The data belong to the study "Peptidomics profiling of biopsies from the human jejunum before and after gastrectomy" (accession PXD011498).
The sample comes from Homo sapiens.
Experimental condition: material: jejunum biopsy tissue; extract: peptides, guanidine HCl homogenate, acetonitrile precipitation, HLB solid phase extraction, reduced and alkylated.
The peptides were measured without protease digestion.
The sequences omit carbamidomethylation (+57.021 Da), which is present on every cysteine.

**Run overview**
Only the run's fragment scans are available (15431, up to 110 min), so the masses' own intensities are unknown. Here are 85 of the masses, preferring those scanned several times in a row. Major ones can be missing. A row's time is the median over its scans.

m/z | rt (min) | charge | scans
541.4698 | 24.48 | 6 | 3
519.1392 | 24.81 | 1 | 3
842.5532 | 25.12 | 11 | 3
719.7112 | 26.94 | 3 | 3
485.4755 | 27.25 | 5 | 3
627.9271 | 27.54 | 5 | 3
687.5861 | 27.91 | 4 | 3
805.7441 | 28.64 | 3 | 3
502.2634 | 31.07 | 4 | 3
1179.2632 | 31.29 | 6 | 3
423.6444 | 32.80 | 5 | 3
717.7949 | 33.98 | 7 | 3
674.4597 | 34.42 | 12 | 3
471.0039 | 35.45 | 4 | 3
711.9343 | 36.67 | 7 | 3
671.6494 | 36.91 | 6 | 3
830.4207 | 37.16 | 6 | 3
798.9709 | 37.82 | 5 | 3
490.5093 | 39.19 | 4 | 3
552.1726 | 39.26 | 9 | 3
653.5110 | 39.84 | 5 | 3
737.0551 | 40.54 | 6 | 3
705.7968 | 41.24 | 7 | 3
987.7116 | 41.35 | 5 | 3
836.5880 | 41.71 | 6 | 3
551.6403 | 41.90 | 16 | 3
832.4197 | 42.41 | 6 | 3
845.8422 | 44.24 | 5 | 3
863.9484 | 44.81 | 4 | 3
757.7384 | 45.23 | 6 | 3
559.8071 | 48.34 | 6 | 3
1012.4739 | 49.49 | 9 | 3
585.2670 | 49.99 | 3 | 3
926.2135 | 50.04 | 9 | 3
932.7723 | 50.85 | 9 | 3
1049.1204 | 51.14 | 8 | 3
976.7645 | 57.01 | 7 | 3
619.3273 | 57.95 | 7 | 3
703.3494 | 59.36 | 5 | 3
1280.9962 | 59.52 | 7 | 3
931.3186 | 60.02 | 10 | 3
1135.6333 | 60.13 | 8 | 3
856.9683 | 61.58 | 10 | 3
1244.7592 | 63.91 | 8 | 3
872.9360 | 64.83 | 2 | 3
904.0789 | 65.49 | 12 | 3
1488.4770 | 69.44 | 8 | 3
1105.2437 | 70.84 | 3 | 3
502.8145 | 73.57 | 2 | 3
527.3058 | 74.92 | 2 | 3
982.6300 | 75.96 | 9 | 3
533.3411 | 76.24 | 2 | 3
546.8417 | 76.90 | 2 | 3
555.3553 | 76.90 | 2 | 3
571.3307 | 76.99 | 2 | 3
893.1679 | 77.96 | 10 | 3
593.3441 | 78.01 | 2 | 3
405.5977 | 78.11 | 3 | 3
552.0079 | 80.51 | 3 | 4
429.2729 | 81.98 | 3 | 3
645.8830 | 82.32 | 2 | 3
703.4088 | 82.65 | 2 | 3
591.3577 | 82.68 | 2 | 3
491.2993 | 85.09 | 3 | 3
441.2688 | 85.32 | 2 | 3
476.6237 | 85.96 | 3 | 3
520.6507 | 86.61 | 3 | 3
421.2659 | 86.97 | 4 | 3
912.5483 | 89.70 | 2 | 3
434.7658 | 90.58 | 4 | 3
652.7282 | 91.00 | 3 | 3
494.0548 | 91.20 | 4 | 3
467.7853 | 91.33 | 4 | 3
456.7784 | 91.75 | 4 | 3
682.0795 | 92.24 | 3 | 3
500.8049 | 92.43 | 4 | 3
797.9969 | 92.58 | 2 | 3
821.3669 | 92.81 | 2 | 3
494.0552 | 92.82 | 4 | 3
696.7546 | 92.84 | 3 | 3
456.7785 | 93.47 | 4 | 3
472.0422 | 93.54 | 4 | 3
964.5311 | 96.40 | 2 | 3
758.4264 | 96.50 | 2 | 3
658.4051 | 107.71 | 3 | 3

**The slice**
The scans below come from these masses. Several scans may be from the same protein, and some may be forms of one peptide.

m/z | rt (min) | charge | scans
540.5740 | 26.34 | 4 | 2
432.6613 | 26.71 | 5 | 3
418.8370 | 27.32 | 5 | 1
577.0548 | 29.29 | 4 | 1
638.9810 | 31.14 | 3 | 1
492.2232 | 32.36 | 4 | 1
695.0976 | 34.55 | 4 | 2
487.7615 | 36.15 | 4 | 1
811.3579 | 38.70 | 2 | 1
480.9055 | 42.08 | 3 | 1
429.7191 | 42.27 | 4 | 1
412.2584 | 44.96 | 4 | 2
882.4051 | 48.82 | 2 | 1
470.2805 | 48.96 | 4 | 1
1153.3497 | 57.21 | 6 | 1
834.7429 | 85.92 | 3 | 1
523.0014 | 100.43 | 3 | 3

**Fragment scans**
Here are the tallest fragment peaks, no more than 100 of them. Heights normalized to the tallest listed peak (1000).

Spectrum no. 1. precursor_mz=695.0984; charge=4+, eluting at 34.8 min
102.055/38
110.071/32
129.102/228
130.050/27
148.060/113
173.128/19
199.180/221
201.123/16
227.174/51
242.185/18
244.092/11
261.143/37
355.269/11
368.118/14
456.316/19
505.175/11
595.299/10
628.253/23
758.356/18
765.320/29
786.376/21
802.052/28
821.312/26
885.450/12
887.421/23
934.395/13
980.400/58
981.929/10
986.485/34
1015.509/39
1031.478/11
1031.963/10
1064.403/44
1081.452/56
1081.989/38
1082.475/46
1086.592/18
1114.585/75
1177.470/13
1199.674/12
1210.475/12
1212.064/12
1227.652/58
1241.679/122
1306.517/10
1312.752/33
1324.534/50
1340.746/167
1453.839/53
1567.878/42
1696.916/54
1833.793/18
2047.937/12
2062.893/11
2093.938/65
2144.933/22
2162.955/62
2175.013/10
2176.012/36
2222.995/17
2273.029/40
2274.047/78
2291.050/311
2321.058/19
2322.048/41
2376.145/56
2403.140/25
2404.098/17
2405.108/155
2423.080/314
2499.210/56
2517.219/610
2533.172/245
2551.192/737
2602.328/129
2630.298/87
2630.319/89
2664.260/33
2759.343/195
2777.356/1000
Best hit: LIKTVETRDGQVINETSQHHDDLE
Assignment confidence: near certain
Other possibilities: -
Fragment assignments: 102.055 imm. E; 110.071 imm. H; 130.050 y1-H2O; 148.060 y1; 173.128 internal-TV-CO; 199.180 a2; 201.123 internal-TV; 227.174 b2; 242.185 internal-IK; 244.092 internal-NE; 261.143 y2; 355.269 b3; 368.118 internal-HDD; 456.316 b4; 505.175 internal-HHDD; 628.253 y5; 980.400 y8; 1081.452 y9; 1241.679 b11; 1306.517 y11-H2O; 1312.752 a12; 1324.534 y11; 1340.746 b12; 1453.839 b13; 1567.878 b14; 1696.916 b15; 2093.938 y18; 2222.995 y19; 2322.048 y20; 2423.080 y21; 2499.210 b22-H2O; 2517.219 b22; 2533.172 y22-H2O; 2551.192 y22; 2630.319 b23; 2664.260 y23; 2777.356 precursor

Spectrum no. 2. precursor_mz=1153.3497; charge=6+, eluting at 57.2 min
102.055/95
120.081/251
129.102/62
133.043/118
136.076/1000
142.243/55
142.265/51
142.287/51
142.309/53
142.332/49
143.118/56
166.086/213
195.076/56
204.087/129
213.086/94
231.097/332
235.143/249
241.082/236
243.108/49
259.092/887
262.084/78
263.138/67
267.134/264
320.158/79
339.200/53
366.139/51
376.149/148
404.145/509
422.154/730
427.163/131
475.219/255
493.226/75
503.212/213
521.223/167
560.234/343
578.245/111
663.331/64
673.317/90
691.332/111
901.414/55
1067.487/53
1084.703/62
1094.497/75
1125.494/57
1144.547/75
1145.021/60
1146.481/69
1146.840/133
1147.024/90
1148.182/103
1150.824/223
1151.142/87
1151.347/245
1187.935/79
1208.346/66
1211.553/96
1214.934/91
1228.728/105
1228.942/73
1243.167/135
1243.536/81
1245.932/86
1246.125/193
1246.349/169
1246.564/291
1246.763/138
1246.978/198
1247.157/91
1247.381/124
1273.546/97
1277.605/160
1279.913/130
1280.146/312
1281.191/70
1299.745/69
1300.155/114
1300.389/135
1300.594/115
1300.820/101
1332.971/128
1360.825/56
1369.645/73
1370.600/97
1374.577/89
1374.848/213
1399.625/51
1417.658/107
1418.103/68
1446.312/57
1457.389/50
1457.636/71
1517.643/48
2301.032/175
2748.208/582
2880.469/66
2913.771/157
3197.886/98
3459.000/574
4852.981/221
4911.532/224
Best hit: unknown

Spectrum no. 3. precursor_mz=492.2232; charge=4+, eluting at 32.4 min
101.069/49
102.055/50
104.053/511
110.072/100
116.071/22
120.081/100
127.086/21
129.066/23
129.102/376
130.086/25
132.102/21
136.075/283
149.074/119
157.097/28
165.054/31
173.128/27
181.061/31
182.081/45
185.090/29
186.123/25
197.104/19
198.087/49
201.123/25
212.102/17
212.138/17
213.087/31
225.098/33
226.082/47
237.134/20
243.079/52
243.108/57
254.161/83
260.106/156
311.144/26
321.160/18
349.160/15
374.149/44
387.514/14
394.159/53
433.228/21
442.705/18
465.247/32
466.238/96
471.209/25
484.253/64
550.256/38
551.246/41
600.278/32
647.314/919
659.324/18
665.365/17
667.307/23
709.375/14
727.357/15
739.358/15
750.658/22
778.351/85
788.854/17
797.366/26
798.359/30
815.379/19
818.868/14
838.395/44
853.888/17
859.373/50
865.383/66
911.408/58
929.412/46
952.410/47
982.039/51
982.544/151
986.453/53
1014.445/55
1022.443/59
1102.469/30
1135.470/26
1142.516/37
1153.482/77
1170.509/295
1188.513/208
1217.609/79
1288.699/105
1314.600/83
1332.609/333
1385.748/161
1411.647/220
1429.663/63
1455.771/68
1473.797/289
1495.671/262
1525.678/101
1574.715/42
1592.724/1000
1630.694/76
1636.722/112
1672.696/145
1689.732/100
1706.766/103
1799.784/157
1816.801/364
Best hit: MQNPYSRHSSMPRPDY
Assignment confidence: near certain
Other possibilities: -
Fragment assignments: 101.069 imm. Q; 104.053 imm. M; 110.072 imm. H; 136.075 imm. Y; 182.081 y1; 185.090 internal-PD-CO; 197.104 internal-HS-CO; 212.102 internal-NP; 213.087 internal-PD; 225.098 internal-HS; 243.079 b2-NH3; 243.108 internal-QN; 254.161 internal-PR; 260.106 b2; 374.149 b3; 394.159 y3; 466.238 internal-PRPD; 550.256 y4; 551.246 b9++; 647.314 y5; 778.351 y6; 853.888 y14++; 865.383 y7; 952.410 y8; 1014.445 b8; 1170.509 b10-H2O; 1188.513 b10; 1314.600 y11-H2O; 1332.609 y11; 1495.671 y12; 1574.715 y13-H2O; 1592.724 y13; 1689.732 y14-NH3; 1706.766 y14; 1816.801 y15-H2O

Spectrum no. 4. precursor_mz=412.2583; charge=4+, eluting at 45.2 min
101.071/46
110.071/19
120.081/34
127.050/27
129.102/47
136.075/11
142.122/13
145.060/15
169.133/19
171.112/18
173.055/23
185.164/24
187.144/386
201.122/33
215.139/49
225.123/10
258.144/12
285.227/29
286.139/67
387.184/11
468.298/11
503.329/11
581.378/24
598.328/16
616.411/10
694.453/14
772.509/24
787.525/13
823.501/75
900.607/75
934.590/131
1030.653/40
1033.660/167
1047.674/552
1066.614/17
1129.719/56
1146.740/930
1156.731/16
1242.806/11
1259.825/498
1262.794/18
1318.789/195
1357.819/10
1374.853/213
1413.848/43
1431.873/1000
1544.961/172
Best hit: TLGDIVFKRISKRI
Assignment confidence: near certain
Other possibilities: -
Fragment assignments: 120.081 imm. F; 145.060 internal-GD-CO; 171.112 internal-LG; 173.055 internal-GD; 187.144 a2; 201.122 internal-IS; 215.139 b2; 286.139 internal-LGD; 387.184 b4; 503.329 y4; 616.411 y5; 772.509 y6; 823.501 precursor++; 900.607 y7; 1030.653 y8-NH3; 1047.674 y8; 1129.719 y9-NH3; 1146.740 y9; 1242.806 y10-NH3; 1259.825 y10; 1357.819 y11-NH3; 1374.853 y11; 1431.873 y12; 1544.961 y13

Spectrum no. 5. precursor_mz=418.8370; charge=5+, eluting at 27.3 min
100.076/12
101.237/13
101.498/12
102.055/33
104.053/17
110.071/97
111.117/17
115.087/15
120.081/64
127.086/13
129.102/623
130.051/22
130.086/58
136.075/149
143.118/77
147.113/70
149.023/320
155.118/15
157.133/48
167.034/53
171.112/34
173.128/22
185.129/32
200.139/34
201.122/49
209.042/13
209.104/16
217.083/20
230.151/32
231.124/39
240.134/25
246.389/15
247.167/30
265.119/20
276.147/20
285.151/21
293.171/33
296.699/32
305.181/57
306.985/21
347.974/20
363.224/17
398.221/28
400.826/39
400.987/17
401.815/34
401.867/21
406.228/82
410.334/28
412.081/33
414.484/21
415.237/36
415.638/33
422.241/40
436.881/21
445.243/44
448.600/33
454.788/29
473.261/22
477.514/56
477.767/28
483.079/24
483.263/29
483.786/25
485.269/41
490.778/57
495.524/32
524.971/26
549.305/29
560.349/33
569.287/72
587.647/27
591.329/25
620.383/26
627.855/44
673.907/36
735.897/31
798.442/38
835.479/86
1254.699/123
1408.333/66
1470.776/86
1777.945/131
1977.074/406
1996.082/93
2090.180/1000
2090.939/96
Best hit: LAKHAVSEGTKAVTKYTSAK
Assignment confidence: near certain
Other possibilities: -
Fragment assignments: 102.055 imm. E; 110.071 imm. H; 129.102 y1-H2O; 130.086 y1-NH3; 136.075 imm. Y; 147.113 y1; 157.133 a2; 185.129 b2; 200.139 y2-H2O; 201.122 y2-NH3; 276.147 y5-H2O++; 285.151 y5++; 305.181 y3; 406.228 y4; 415.237 precursor-H2O^5; 569.287 y5; 620.383 b6; 627.855 y12++; 735.897 y14++; 798.442 y7; 1254.699 y12; 1470.776 y14; 1777.945 y17; 1977.074 y19

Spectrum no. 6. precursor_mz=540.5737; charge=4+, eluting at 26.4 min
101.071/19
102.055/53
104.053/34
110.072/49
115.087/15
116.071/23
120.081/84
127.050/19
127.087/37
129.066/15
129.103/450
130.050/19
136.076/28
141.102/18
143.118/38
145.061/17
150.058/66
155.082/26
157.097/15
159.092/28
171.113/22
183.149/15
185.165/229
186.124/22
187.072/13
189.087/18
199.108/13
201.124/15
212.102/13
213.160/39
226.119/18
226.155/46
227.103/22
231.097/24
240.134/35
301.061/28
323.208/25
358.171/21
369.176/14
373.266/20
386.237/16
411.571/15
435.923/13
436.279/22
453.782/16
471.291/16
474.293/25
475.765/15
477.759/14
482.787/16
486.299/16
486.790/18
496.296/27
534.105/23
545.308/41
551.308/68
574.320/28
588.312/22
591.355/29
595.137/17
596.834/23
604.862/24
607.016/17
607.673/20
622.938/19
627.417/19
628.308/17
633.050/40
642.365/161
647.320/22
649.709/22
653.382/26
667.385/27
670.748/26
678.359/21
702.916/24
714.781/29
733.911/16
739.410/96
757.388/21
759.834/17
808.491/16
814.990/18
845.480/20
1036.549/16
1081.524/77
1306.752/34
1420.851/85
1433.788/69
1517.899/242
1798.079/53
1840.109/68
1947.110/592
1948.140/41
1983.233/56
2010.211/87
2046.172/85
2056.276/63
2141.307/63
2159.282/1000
Best hit: LVKEKKLQGKGPGGPPPKGLM
Assignment confidence: near certain
Other possibilities: -
Fragment assignments: 101.071 imm. Q; 102.055 imm. E; 104.053 imm. M; 150.058 y1; 185.165 a2; 212.102 internal-GPG; 213.160 b2; 323.208 internal-PPK; 386.237 internal-KEK; 436.279 b12+++; 474.293 b14+++; 475.765 y10++; 545.308 y5; 588.312 y13-NH3++; 596.834 y13++; 607.016 y18+++; 633.050 b19+++; 642.365 y6; 649.709 y19+++; 670.748 b20+++; 739.410 y7; 845.480 y17++; 1420.851 b14; 1433.788 y15; 1517.899 b15; 1840.109 b18; 1947.110 y19; 2010.211 b20; 2046.172 y20

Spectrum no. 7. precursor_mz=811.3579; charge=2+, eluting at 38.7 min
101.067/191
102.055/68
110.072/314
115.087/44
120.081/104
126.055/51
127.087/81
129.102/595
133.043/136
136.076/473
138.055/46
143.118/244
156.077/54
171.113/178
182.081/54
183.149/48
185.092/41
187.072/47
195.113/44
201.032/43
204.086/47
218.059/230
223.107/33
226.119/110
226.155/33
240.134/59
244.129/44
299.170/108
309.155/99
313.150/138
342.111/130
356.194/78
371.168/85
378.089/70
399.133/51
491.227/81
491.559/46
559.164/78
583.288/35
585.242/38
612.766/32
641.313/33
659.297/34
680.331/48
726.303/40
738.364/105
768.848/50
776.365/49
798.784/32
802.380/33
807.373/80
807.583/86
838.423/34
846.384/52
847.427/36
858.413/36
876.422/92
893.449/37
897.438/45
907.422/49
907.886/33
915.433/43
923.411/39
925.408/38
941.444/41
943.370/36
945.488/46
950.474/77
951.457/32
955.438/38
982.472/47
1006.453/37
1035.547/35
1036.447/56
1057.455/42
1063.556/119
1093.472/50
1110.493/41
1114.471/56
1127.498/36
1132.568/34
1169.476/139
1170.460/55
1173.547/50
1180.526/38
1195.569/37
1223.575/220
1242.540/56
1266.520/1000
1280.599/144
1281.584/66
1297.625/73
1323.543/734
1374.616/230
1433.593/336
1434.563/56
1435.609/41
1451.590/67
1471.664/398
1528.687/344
Best hit: AVQGPPERDLCGCY
Assignment confidence: near certain
Other possibilities: -
Fragment assignments: 102.055 imm. E; 133.043 imm. C(cam); 136.076 imm. Y; 143.118 a2; 171.113 b2; 182.081 y1; 195.113 internal-PP; 218.059 internal-CG; 299.170 b3; 342.111 y2; 356.194 b4; 378.089 internal-CGC; 399.133 y3; 559.164 y4; 585.242 y9++; 726.303 y12++; 943.370 y7; 950.474 b9; 1063.556 b10; 1169.476 y9; 1223.575 b11; 1266.520 y10; 1280.599 b12; 1323.543 y11; 1433.593 y12-H2O; 1434.563 y12-NH3; 1451.590 y12

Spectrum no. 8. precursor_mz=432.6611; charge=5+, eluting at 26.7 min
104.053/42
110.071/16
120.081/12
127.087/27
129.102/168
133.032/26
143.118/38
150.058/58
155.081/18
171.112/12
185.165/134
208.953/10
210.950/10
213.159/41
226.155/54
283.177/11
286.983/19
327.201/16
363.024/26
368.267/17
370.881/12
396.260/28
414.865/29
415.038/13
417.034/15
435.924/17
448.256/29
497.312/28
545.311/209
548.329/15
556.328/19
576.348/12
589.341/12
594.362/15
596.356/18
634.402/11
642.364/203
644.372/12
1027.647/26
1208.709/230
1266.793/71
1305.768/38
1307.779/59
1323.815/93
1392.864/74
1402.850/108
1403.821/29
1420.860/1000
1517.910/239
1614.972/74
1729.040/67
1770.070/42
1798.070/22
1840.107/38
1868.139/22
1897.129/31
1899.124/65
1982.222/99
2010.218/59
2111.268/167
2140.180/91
The same neutral mass as scan 6, in a different charge state and at about the same time. Shared peaks include that scan's b2, b14, b15, b18, b20, y1, y5 and y6.
Best hit: LVKEKKLQGKGPGGPPPKGLM
Assignment confidence: very likely
Other possibilities: -
Fragment assignments: 104.053 imm. M; 127.087 internal-GP-CO; 143.118 internal-GL-CO; 150.058 y1; 155.081 internal-GP; 171.112 internal-GL; 185.165 a2; 213.159 b2; 226.155 internal-PK; 283.177 internal-KGP; 396.260 internal-PKGL; 448.256 y4; 545.311 y5; 642.364 y6; 1392.864 a14; 1402.850 b14-H2O; 1403.821 b14-NH3; 1420.860 b14; 1517.910 b15; 1614.972 b16; 1840.107 b18; 1897.129 b19; 1982.222 a20; 2010.218 b20

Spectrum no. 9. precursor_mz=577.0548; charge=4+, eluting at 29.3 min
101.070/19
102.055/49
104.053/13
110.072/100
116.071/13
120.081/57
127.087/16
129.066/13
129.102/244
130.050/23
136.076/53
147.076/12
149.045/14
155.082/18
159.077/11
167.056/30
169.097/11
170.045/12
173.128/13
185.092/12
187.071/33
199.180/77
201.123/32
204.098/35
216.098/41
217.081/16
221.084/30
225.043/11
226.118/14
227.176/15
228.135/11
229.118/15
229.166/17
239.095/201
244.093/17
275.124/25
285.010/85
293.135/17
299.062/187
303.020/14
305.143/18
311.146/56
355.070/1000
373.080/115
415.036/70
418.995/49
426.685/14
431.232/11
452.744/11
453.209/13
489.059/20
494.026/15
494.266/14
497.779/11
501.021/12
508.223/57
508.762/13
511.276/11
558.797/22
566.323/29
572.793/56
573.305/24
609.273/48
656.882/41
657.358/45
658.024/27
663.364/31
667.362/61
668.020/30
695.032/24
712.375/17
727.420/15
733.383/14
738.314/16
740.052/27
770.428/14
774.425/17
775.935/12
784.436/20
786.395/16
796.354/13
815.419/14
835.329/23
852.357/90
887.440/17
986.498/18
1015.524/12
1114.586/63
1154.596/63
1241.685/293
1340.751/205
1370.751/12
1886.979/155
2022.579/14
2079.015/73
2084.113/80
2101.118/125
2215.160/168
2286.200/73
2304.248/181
Relative to scan 1, the neutral mass is about 472.17 Da lighter. Shared peaks include scan 1's b2, b11 and b12. Moved by the same mass: that scan's y8 to 508.223 (y4 here), y9 to 609.273 (y5 here), y11 to 852.357 (y7 here), y22 to 2079.015 (y18 here).
Best hit: LIKTVETRDGQVINETSQHH
Assignment confidence: very likely
Other possibilities: -
Fragment assignments: 101.070 imm. Q; 102.055 imm. E; 110.072 imm. H; 199.180 a2; 227.176 b2; 275.124 y2-H2O; 293.135 y2; 305.143 y5++; 426.685 y7++; 508.223 y4; 572.793 precursor-NH3++++; 609.273 y5; 727.420 b13++; 738.314 y6; 775.935 b14-NH3++; 784.436 b14++; 835.329 y7-NH3; 852.357 y7; 1241.685 b11; 1340.751 b12; 2079.015 y18

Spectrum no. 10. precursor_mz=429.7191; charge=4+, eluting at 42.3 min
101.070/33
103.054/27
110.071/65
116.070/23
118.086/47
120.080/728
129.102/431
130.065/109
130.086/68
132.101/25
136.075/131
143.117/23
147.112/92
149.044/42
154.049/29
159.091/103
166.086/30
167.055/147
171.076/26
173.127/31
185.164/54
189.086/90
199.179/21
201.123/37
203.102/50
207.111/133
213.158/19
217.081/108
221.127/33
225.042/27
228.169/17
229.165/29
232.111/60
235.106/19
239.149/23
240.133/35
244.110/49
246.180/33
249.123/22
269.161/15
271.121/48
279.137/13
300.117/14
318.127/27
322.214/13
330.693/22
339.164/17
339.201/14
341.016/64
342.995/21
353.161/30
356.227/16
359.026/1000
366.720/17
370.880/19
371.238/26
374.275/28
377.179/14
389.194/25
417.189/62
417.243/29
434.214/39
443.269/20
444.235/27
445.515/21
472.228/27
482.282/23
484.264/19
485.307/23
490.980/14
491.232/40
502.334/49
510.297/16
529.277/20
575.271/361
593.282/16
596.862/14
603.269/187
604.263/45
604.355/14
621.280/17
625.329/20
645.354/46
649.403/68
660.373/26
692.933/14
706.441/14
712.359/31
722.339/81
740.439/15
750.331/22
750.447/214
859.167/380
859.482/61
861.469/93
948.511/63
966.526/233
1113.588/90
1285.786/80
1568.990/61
Best hit: MREWFSETFQKVK
Assignment confidence: near certain
Other possibilities: -
Fragment assignments: 101.070 imm. Q; 120.080 imm. F; 129.102 y1-H2O; 130.086 y1-NH3; 147.112 y1; 159.091 imm. W; 228.169 y2-H2O; 246.180 y2; 271.121 b2-NH3; 300.117 internal-SET-H2O; 318.127 internal-SET; 356.227 internal-QKV; 366.720 y6-H2O++; 374.275 y3; 377.179 internal-TFQ; 389.194 a3; 417.189 b3; 472.228 internal-REW; 485.307 y4-NH3; 502.334 y4; 575.271 a4; 603.269 b4; 649.403 y5; 722.339 a5; 750.331 b5; 750.447 y6; 948.511 y8-H2O; 966.526 y8; 1113.588 y9

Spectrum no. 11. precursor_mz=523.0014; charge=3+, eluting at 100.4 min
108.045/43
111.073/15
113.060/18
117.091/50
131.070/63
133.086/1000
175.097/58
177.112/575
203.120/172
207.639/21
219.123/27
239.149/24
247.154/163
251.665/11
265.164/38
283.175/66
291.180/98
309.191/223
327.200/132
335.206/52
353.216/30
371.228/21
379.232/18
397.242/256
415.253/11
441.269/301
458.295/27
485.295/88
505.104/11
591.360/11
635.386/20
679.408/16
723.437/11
Best hit: unassigned

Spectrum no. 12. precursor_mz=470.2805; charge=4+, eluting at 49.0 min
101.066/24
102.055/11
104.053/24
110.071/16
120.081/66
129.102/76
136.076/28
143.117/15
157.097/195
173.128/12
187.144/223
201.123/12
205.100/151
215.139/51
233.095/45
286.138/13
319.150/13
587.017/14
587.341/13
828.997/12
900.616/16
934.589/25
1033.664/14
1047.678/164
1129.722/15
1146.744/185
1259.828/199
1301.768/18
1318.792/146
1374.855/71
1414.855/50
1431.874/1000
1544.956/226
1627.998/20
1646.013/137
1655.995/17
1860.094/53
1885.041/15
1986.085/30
Against scan 4, this peptide measures about 232.09 Da heavier. Shared peaks include scan 4's y7, y8, y9, y10, y11, y12 and y13.
Best hit: TMTLGDIVFKRISKRI
Assignment confidence: near certain
Other possibilities: -
Fragment assignments: 104.053 imm. M; 120.081 imm. F; 173.128 internal-IS-CO; 187.144 internal-TL-CO; 201.123 internal-IS; 205.100 a2; 215.139 internal-TL; 233.095 b2; 286.138 internal-LGD; 900.616 y7; 1047.678 y8; 1129.722 y9-NH3; 1146.744 y9; 1259.828 y10; 1374.855 y11; 1414.855 y12-NH3; 1431.874 y12; 1544.956 y13; 1627.998 y14-H2O; 1646.013 y14

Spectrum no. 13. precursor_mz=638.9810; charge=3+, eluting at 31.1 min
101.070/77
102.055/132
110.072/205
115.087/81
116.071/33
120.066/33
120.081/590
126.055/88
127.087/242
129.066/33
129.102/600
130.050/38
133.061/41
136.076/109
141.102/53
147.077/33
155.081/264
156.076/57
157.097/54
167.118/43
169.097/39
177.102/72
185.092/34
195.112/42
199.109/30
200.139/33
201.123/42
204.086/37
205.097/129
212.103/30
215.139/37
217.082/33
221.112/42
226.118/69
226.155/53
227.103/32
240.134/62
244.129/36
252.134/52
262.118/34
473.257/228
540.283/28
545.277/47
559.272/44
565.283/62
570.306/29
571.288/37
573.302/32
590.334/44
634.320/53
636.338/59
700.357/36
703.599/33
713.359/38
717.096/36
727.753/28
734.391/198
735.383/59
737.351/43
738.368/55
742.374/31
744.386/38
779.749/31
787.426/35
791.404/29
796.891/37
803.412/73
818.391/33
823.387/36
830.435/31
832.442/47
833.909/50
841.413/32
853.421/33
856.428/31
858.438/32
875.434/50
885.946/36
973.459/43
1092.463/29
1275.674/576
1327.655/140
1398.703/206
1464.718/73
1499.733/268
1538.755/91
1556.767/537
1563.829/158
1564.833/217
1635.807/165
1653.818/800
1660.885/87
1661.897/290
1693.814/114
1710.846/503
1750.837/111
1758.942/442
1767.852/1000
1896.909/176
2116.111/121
Best hit: FGGPGTASRPSSSRSYVTT
Assignment confidence: near certain
Other possibilities: -
Fragment assignments: 102.055 y1-H2O; 120.066 y1; 120.081 imm. F; 127.087 internal-GP-CO; 136.076 imm. Y; 155.081 internal-GP; 157.097 internal-PS-CO; 177.102 a2; 185.092 internal-PS; 201.123 internal-VT; 205.097 b2; 212.103 internal-GGP; 221.112 y2; 262.118 b3; 875.434 y18-H2O++; 1327.655 y12; 1398.703 y13; 1499.733 y14; 1538.755 y15-H2O; 1556.767 y15; 1635.807 y16-H2O; 1653.818 y16; 1693.814 y17-NH3; 1710.846 y17; 1750.837 y18-NH3; 1767.852 y18

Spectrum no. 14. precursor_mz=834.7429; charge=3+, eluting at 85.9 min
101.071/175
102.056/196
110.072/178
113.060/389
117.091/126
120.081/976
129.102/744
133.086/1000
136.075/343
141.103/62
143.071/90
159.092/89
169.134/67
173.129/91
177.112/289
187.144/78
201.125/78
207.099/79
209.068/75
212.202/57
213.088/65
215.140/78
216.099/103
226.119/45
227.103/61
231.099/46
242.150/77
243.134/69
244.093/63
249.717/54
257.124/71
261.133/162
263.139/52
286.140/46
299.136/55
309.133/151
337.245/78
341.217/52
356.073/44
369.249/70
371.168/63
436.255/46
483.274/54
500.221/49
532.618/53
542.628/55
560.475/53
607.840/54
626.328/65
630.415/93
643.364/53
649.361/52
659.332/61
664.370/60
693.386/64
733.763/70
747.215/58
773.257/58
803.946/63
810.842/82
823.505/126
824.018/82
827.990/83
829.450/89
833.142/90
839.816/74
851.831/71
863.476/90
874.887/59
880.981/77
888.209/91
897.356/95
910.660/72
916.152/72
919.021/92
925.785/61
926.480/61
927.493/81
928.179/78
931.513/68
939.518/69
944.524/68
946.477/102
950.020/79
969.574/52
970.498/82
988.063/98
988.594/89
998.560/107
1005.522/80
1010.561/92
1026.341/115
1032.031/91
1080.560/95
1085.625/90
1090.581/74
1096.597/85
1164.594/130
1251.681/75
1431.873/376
Best hit: no reliable match

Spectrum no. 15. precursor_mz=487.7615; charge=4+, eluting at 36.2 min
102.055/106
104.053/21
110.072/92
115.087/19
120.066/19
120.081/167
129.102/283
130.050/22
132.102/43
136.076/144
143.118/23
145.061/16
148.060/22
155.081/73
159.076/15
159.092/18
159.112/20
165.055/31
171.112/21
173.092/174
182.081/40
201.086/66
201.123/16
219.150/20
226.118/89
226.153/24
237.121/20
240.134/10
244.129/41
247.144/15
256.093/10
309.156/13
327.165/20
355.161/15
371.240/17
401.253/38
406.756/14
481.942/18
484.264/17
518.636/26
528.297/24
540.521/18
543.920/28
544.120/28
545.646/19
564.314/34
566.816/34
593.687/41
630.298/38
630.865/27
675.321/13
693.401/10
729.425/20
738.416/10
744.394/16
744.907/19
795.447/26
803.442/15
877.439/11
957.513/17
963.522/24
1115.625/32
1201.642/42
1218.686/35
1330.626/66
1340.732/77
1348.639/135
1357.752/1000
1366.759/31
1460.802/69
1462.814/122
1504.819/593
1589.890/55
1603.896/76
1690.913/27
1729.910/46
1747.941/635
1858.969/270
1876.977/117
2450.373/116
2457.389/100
Best hit: AEGSVFPKVRITASRDSQ
Assignment confidence: near certain
Other possibilities: -
Fragment assignments: 102.055 imm. E; 120.081 imm. F; 130.050 y1-NH3; 145.061 internal-GS; 159.076 internal-AS; 173.092 a2; 201.086 b2; 219.150 internal-VF-CO; 226.118 internal-GSV-H2O; 244.129 internal-GSV; 247.144 internal-VF; 371.240 internal-RIT; 481.942 b14+++; 564.314 y15+++; 566.816 y10++; 630.865 y11++; 744.394 y13-NH3++; 877.439 y8; 1340.732 y12-NH3; 1357.752 y12; 1504.819 y13; 1603.896 y14; 1690.913 y15; 1729.910 y16-H2O; 1747.941 y16; 1858.969 y17-H2O; 1876.977 y17

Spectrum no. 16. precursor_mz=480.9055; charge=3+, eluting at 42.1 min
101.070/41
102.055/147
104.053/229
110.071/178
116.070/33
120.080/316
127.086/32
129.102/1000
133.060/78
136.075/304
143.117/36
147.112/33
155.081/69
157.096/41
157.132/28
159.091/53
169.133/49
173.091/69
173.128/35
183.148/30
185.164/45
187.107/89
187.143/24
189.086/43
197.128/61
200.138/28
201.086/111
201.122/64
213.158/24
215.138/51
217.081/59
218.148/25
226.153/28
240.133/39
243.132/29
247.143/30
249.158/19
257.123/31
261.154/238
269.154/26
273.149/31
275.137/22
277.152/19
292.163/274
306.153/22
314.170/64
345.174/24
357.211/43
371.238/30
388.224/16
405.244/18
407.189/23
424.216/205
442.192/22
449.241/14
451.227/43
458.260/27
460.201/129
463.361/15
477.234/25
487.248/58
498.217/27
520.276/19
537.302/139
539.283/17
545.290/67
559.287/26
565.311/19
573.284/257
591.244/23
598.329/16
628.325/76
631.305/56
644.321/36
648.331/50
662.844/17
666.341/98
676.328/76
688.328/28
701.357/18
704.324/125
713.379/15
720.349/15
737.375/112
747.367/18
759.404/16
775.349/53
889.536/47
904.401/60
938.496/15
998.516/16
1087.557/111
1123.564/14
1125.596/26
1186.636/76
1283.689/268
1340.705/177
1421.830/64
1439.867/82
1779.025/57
Best hit: SEKDIMAEIYKN
Assignment confidence: near certain
Other possibilities: -
Fragment assignments: 102.055 imm. E; 104.053 imm. M; 133.060 y1; 136.075 imm. Y; 173.091 b3++; 189.086 a2; 217.081 b2; 261.154 y2; 269.154 y4++; 314.170 internal-AEI; 345.174 b3; 357.211 internal-KDI; 405.244 internal-IYK; 407.189 y3-NH3; 424.216 y3; 442.192 b4-H2O; 460.201 b4; 477.234 internal-AEIY; 520.276 y4-NH3; 537.302 y4; 545.290 a5; 573.284 b5; 648.331 y5-H2O; 666.341 y5; 676.328 a6; 704.324 b6; 720.349 y6-NH3; 737.375 y6; 904.401 b8

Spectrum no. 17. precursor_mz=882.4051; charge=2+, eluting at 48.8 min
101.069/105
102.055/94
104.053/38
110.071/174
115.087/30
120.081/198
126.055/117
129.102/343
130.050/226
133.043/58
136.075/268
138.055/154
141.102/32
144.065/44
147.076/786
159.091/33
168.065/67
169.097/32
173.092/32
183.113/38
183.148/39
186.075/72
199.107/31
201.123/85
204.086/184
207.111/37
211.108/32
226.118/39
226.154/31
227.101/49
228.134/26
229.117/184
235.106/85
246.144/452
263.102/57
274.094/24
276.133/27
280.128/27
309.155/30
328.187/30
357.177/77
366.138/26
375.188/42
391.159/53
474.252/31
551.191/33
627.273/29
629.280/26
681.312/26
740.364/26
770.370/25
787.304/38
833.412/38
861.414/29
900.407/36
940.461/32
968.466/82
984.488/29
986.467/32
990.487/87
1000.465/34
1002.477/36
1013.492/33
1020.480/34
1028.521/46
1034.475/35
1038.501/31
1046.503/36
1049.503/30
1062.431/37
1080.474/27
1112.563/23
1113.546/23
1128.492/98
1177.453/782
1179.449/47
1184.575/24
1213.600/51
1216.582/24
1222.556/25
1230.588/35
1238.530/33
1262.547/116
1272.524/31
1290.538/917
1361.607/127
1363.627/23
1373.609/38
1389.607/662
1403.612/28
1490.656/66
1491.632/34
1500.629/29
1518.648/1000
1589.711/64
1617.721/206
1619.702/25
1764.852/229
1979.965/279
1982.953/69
Best hit: DFQCPREEDIVEVQ
Assignment confidence: very likely
Other possibilities: -
Fragment assignments: 101.069 imm. Q; 102.055 imm. E; 120.081 imm. F; 130.050 y1-NH3; 133.043 imm. C(cam); 147.076 y1; 228.134 y2-H2O; 229.117 y2-NH3; 235.106 a2; 246.144 y2; 263.102 b2; 276.133 internal-FQ; 328.187 internal-DIV; 357.177 y3-H2O; 375.188 y3; 391.159 b3; 474.252 y4; 551.191 b4; 627.273 internal-PREED; 1062.431 b8; 1177.453 b9; 1213.600 y10; 1262.547 a10; 1272.524 b10-H2O; 1290.538 b10; 1361.607 a11; 1389.607 b11; 1490.656 a12; 1500.629 b12-H2O; 1518.648 b12; 1617.721 b13

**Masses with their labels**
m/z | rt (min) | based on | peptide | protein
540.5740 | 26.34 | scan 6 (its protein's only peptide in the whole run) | LVKEKKLQGKGPGGPPPKGLM | GKN1 (rests on one peptide)
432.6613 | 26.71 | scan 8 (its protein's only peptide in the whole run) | LVKEKKLQGKGPGGPPPKGLM | GKN1 (rests on one peptide)
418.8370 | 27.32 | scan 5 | LAKHAVSEGTKAVTKYTSAK | H2BC11 (or a close relative)
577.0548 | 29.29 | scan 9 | LIKTVETRDGQVINETSQHH | VIM
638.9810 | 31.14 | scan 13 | FGGPGTASRPSSSRSYVTT | VIM
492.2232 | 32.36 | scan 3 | MQNPYSRHSSMPRPDY | MUC13
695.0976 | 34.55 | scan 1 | LIKTVETRDGQVINETSQHHDDLE | VIM
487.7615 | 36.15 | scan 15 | AEGSVFPKVRITASRDSQ | MUC13
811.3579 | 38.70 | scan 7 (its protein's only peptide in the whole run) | AVQGPPERDLCGCY | IGHA1 (or a close relative) (rests on one peptide)
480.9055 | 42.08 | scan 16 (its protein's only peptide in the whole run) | SEKDIMAEIYKN | CTSB (rests on one peptide)
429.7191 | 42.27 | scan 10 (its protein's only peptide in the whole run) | MREWFSETFQKVK | APOC1 (rests on one peptide)
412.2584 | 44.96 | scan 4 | TLGDIVFKRISKRI | FABP1
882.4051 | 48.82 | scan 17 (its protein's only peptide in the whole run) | DFQCPREEDIVEVQ | PRG3 (rests on one peptide)
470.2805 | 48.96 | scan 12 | TMTLGDIVFKRISKRI | FABP1
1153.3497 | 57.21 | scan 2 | unknown | -
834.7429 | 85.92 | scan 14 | unknown | -
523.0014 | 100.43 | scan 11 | unknown | -

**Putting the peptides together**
- Scans 1, 9 and 13: 3 peptides of Vimentin (VIM, P08670). These scans cover residues 15-33 and 443-466 of its 466 residues.
- Scans 3 and 15: 2 peptides of Mucin-13 (MUC13, Q9H3R2). These scans cover residues 479-512 of its 512 residues.
- Scans 4 and 12: 2 peptides of Fatty acid-binding protein, liver (FABP1, P07148). These scans cover residues 112-127 of its 127 residues.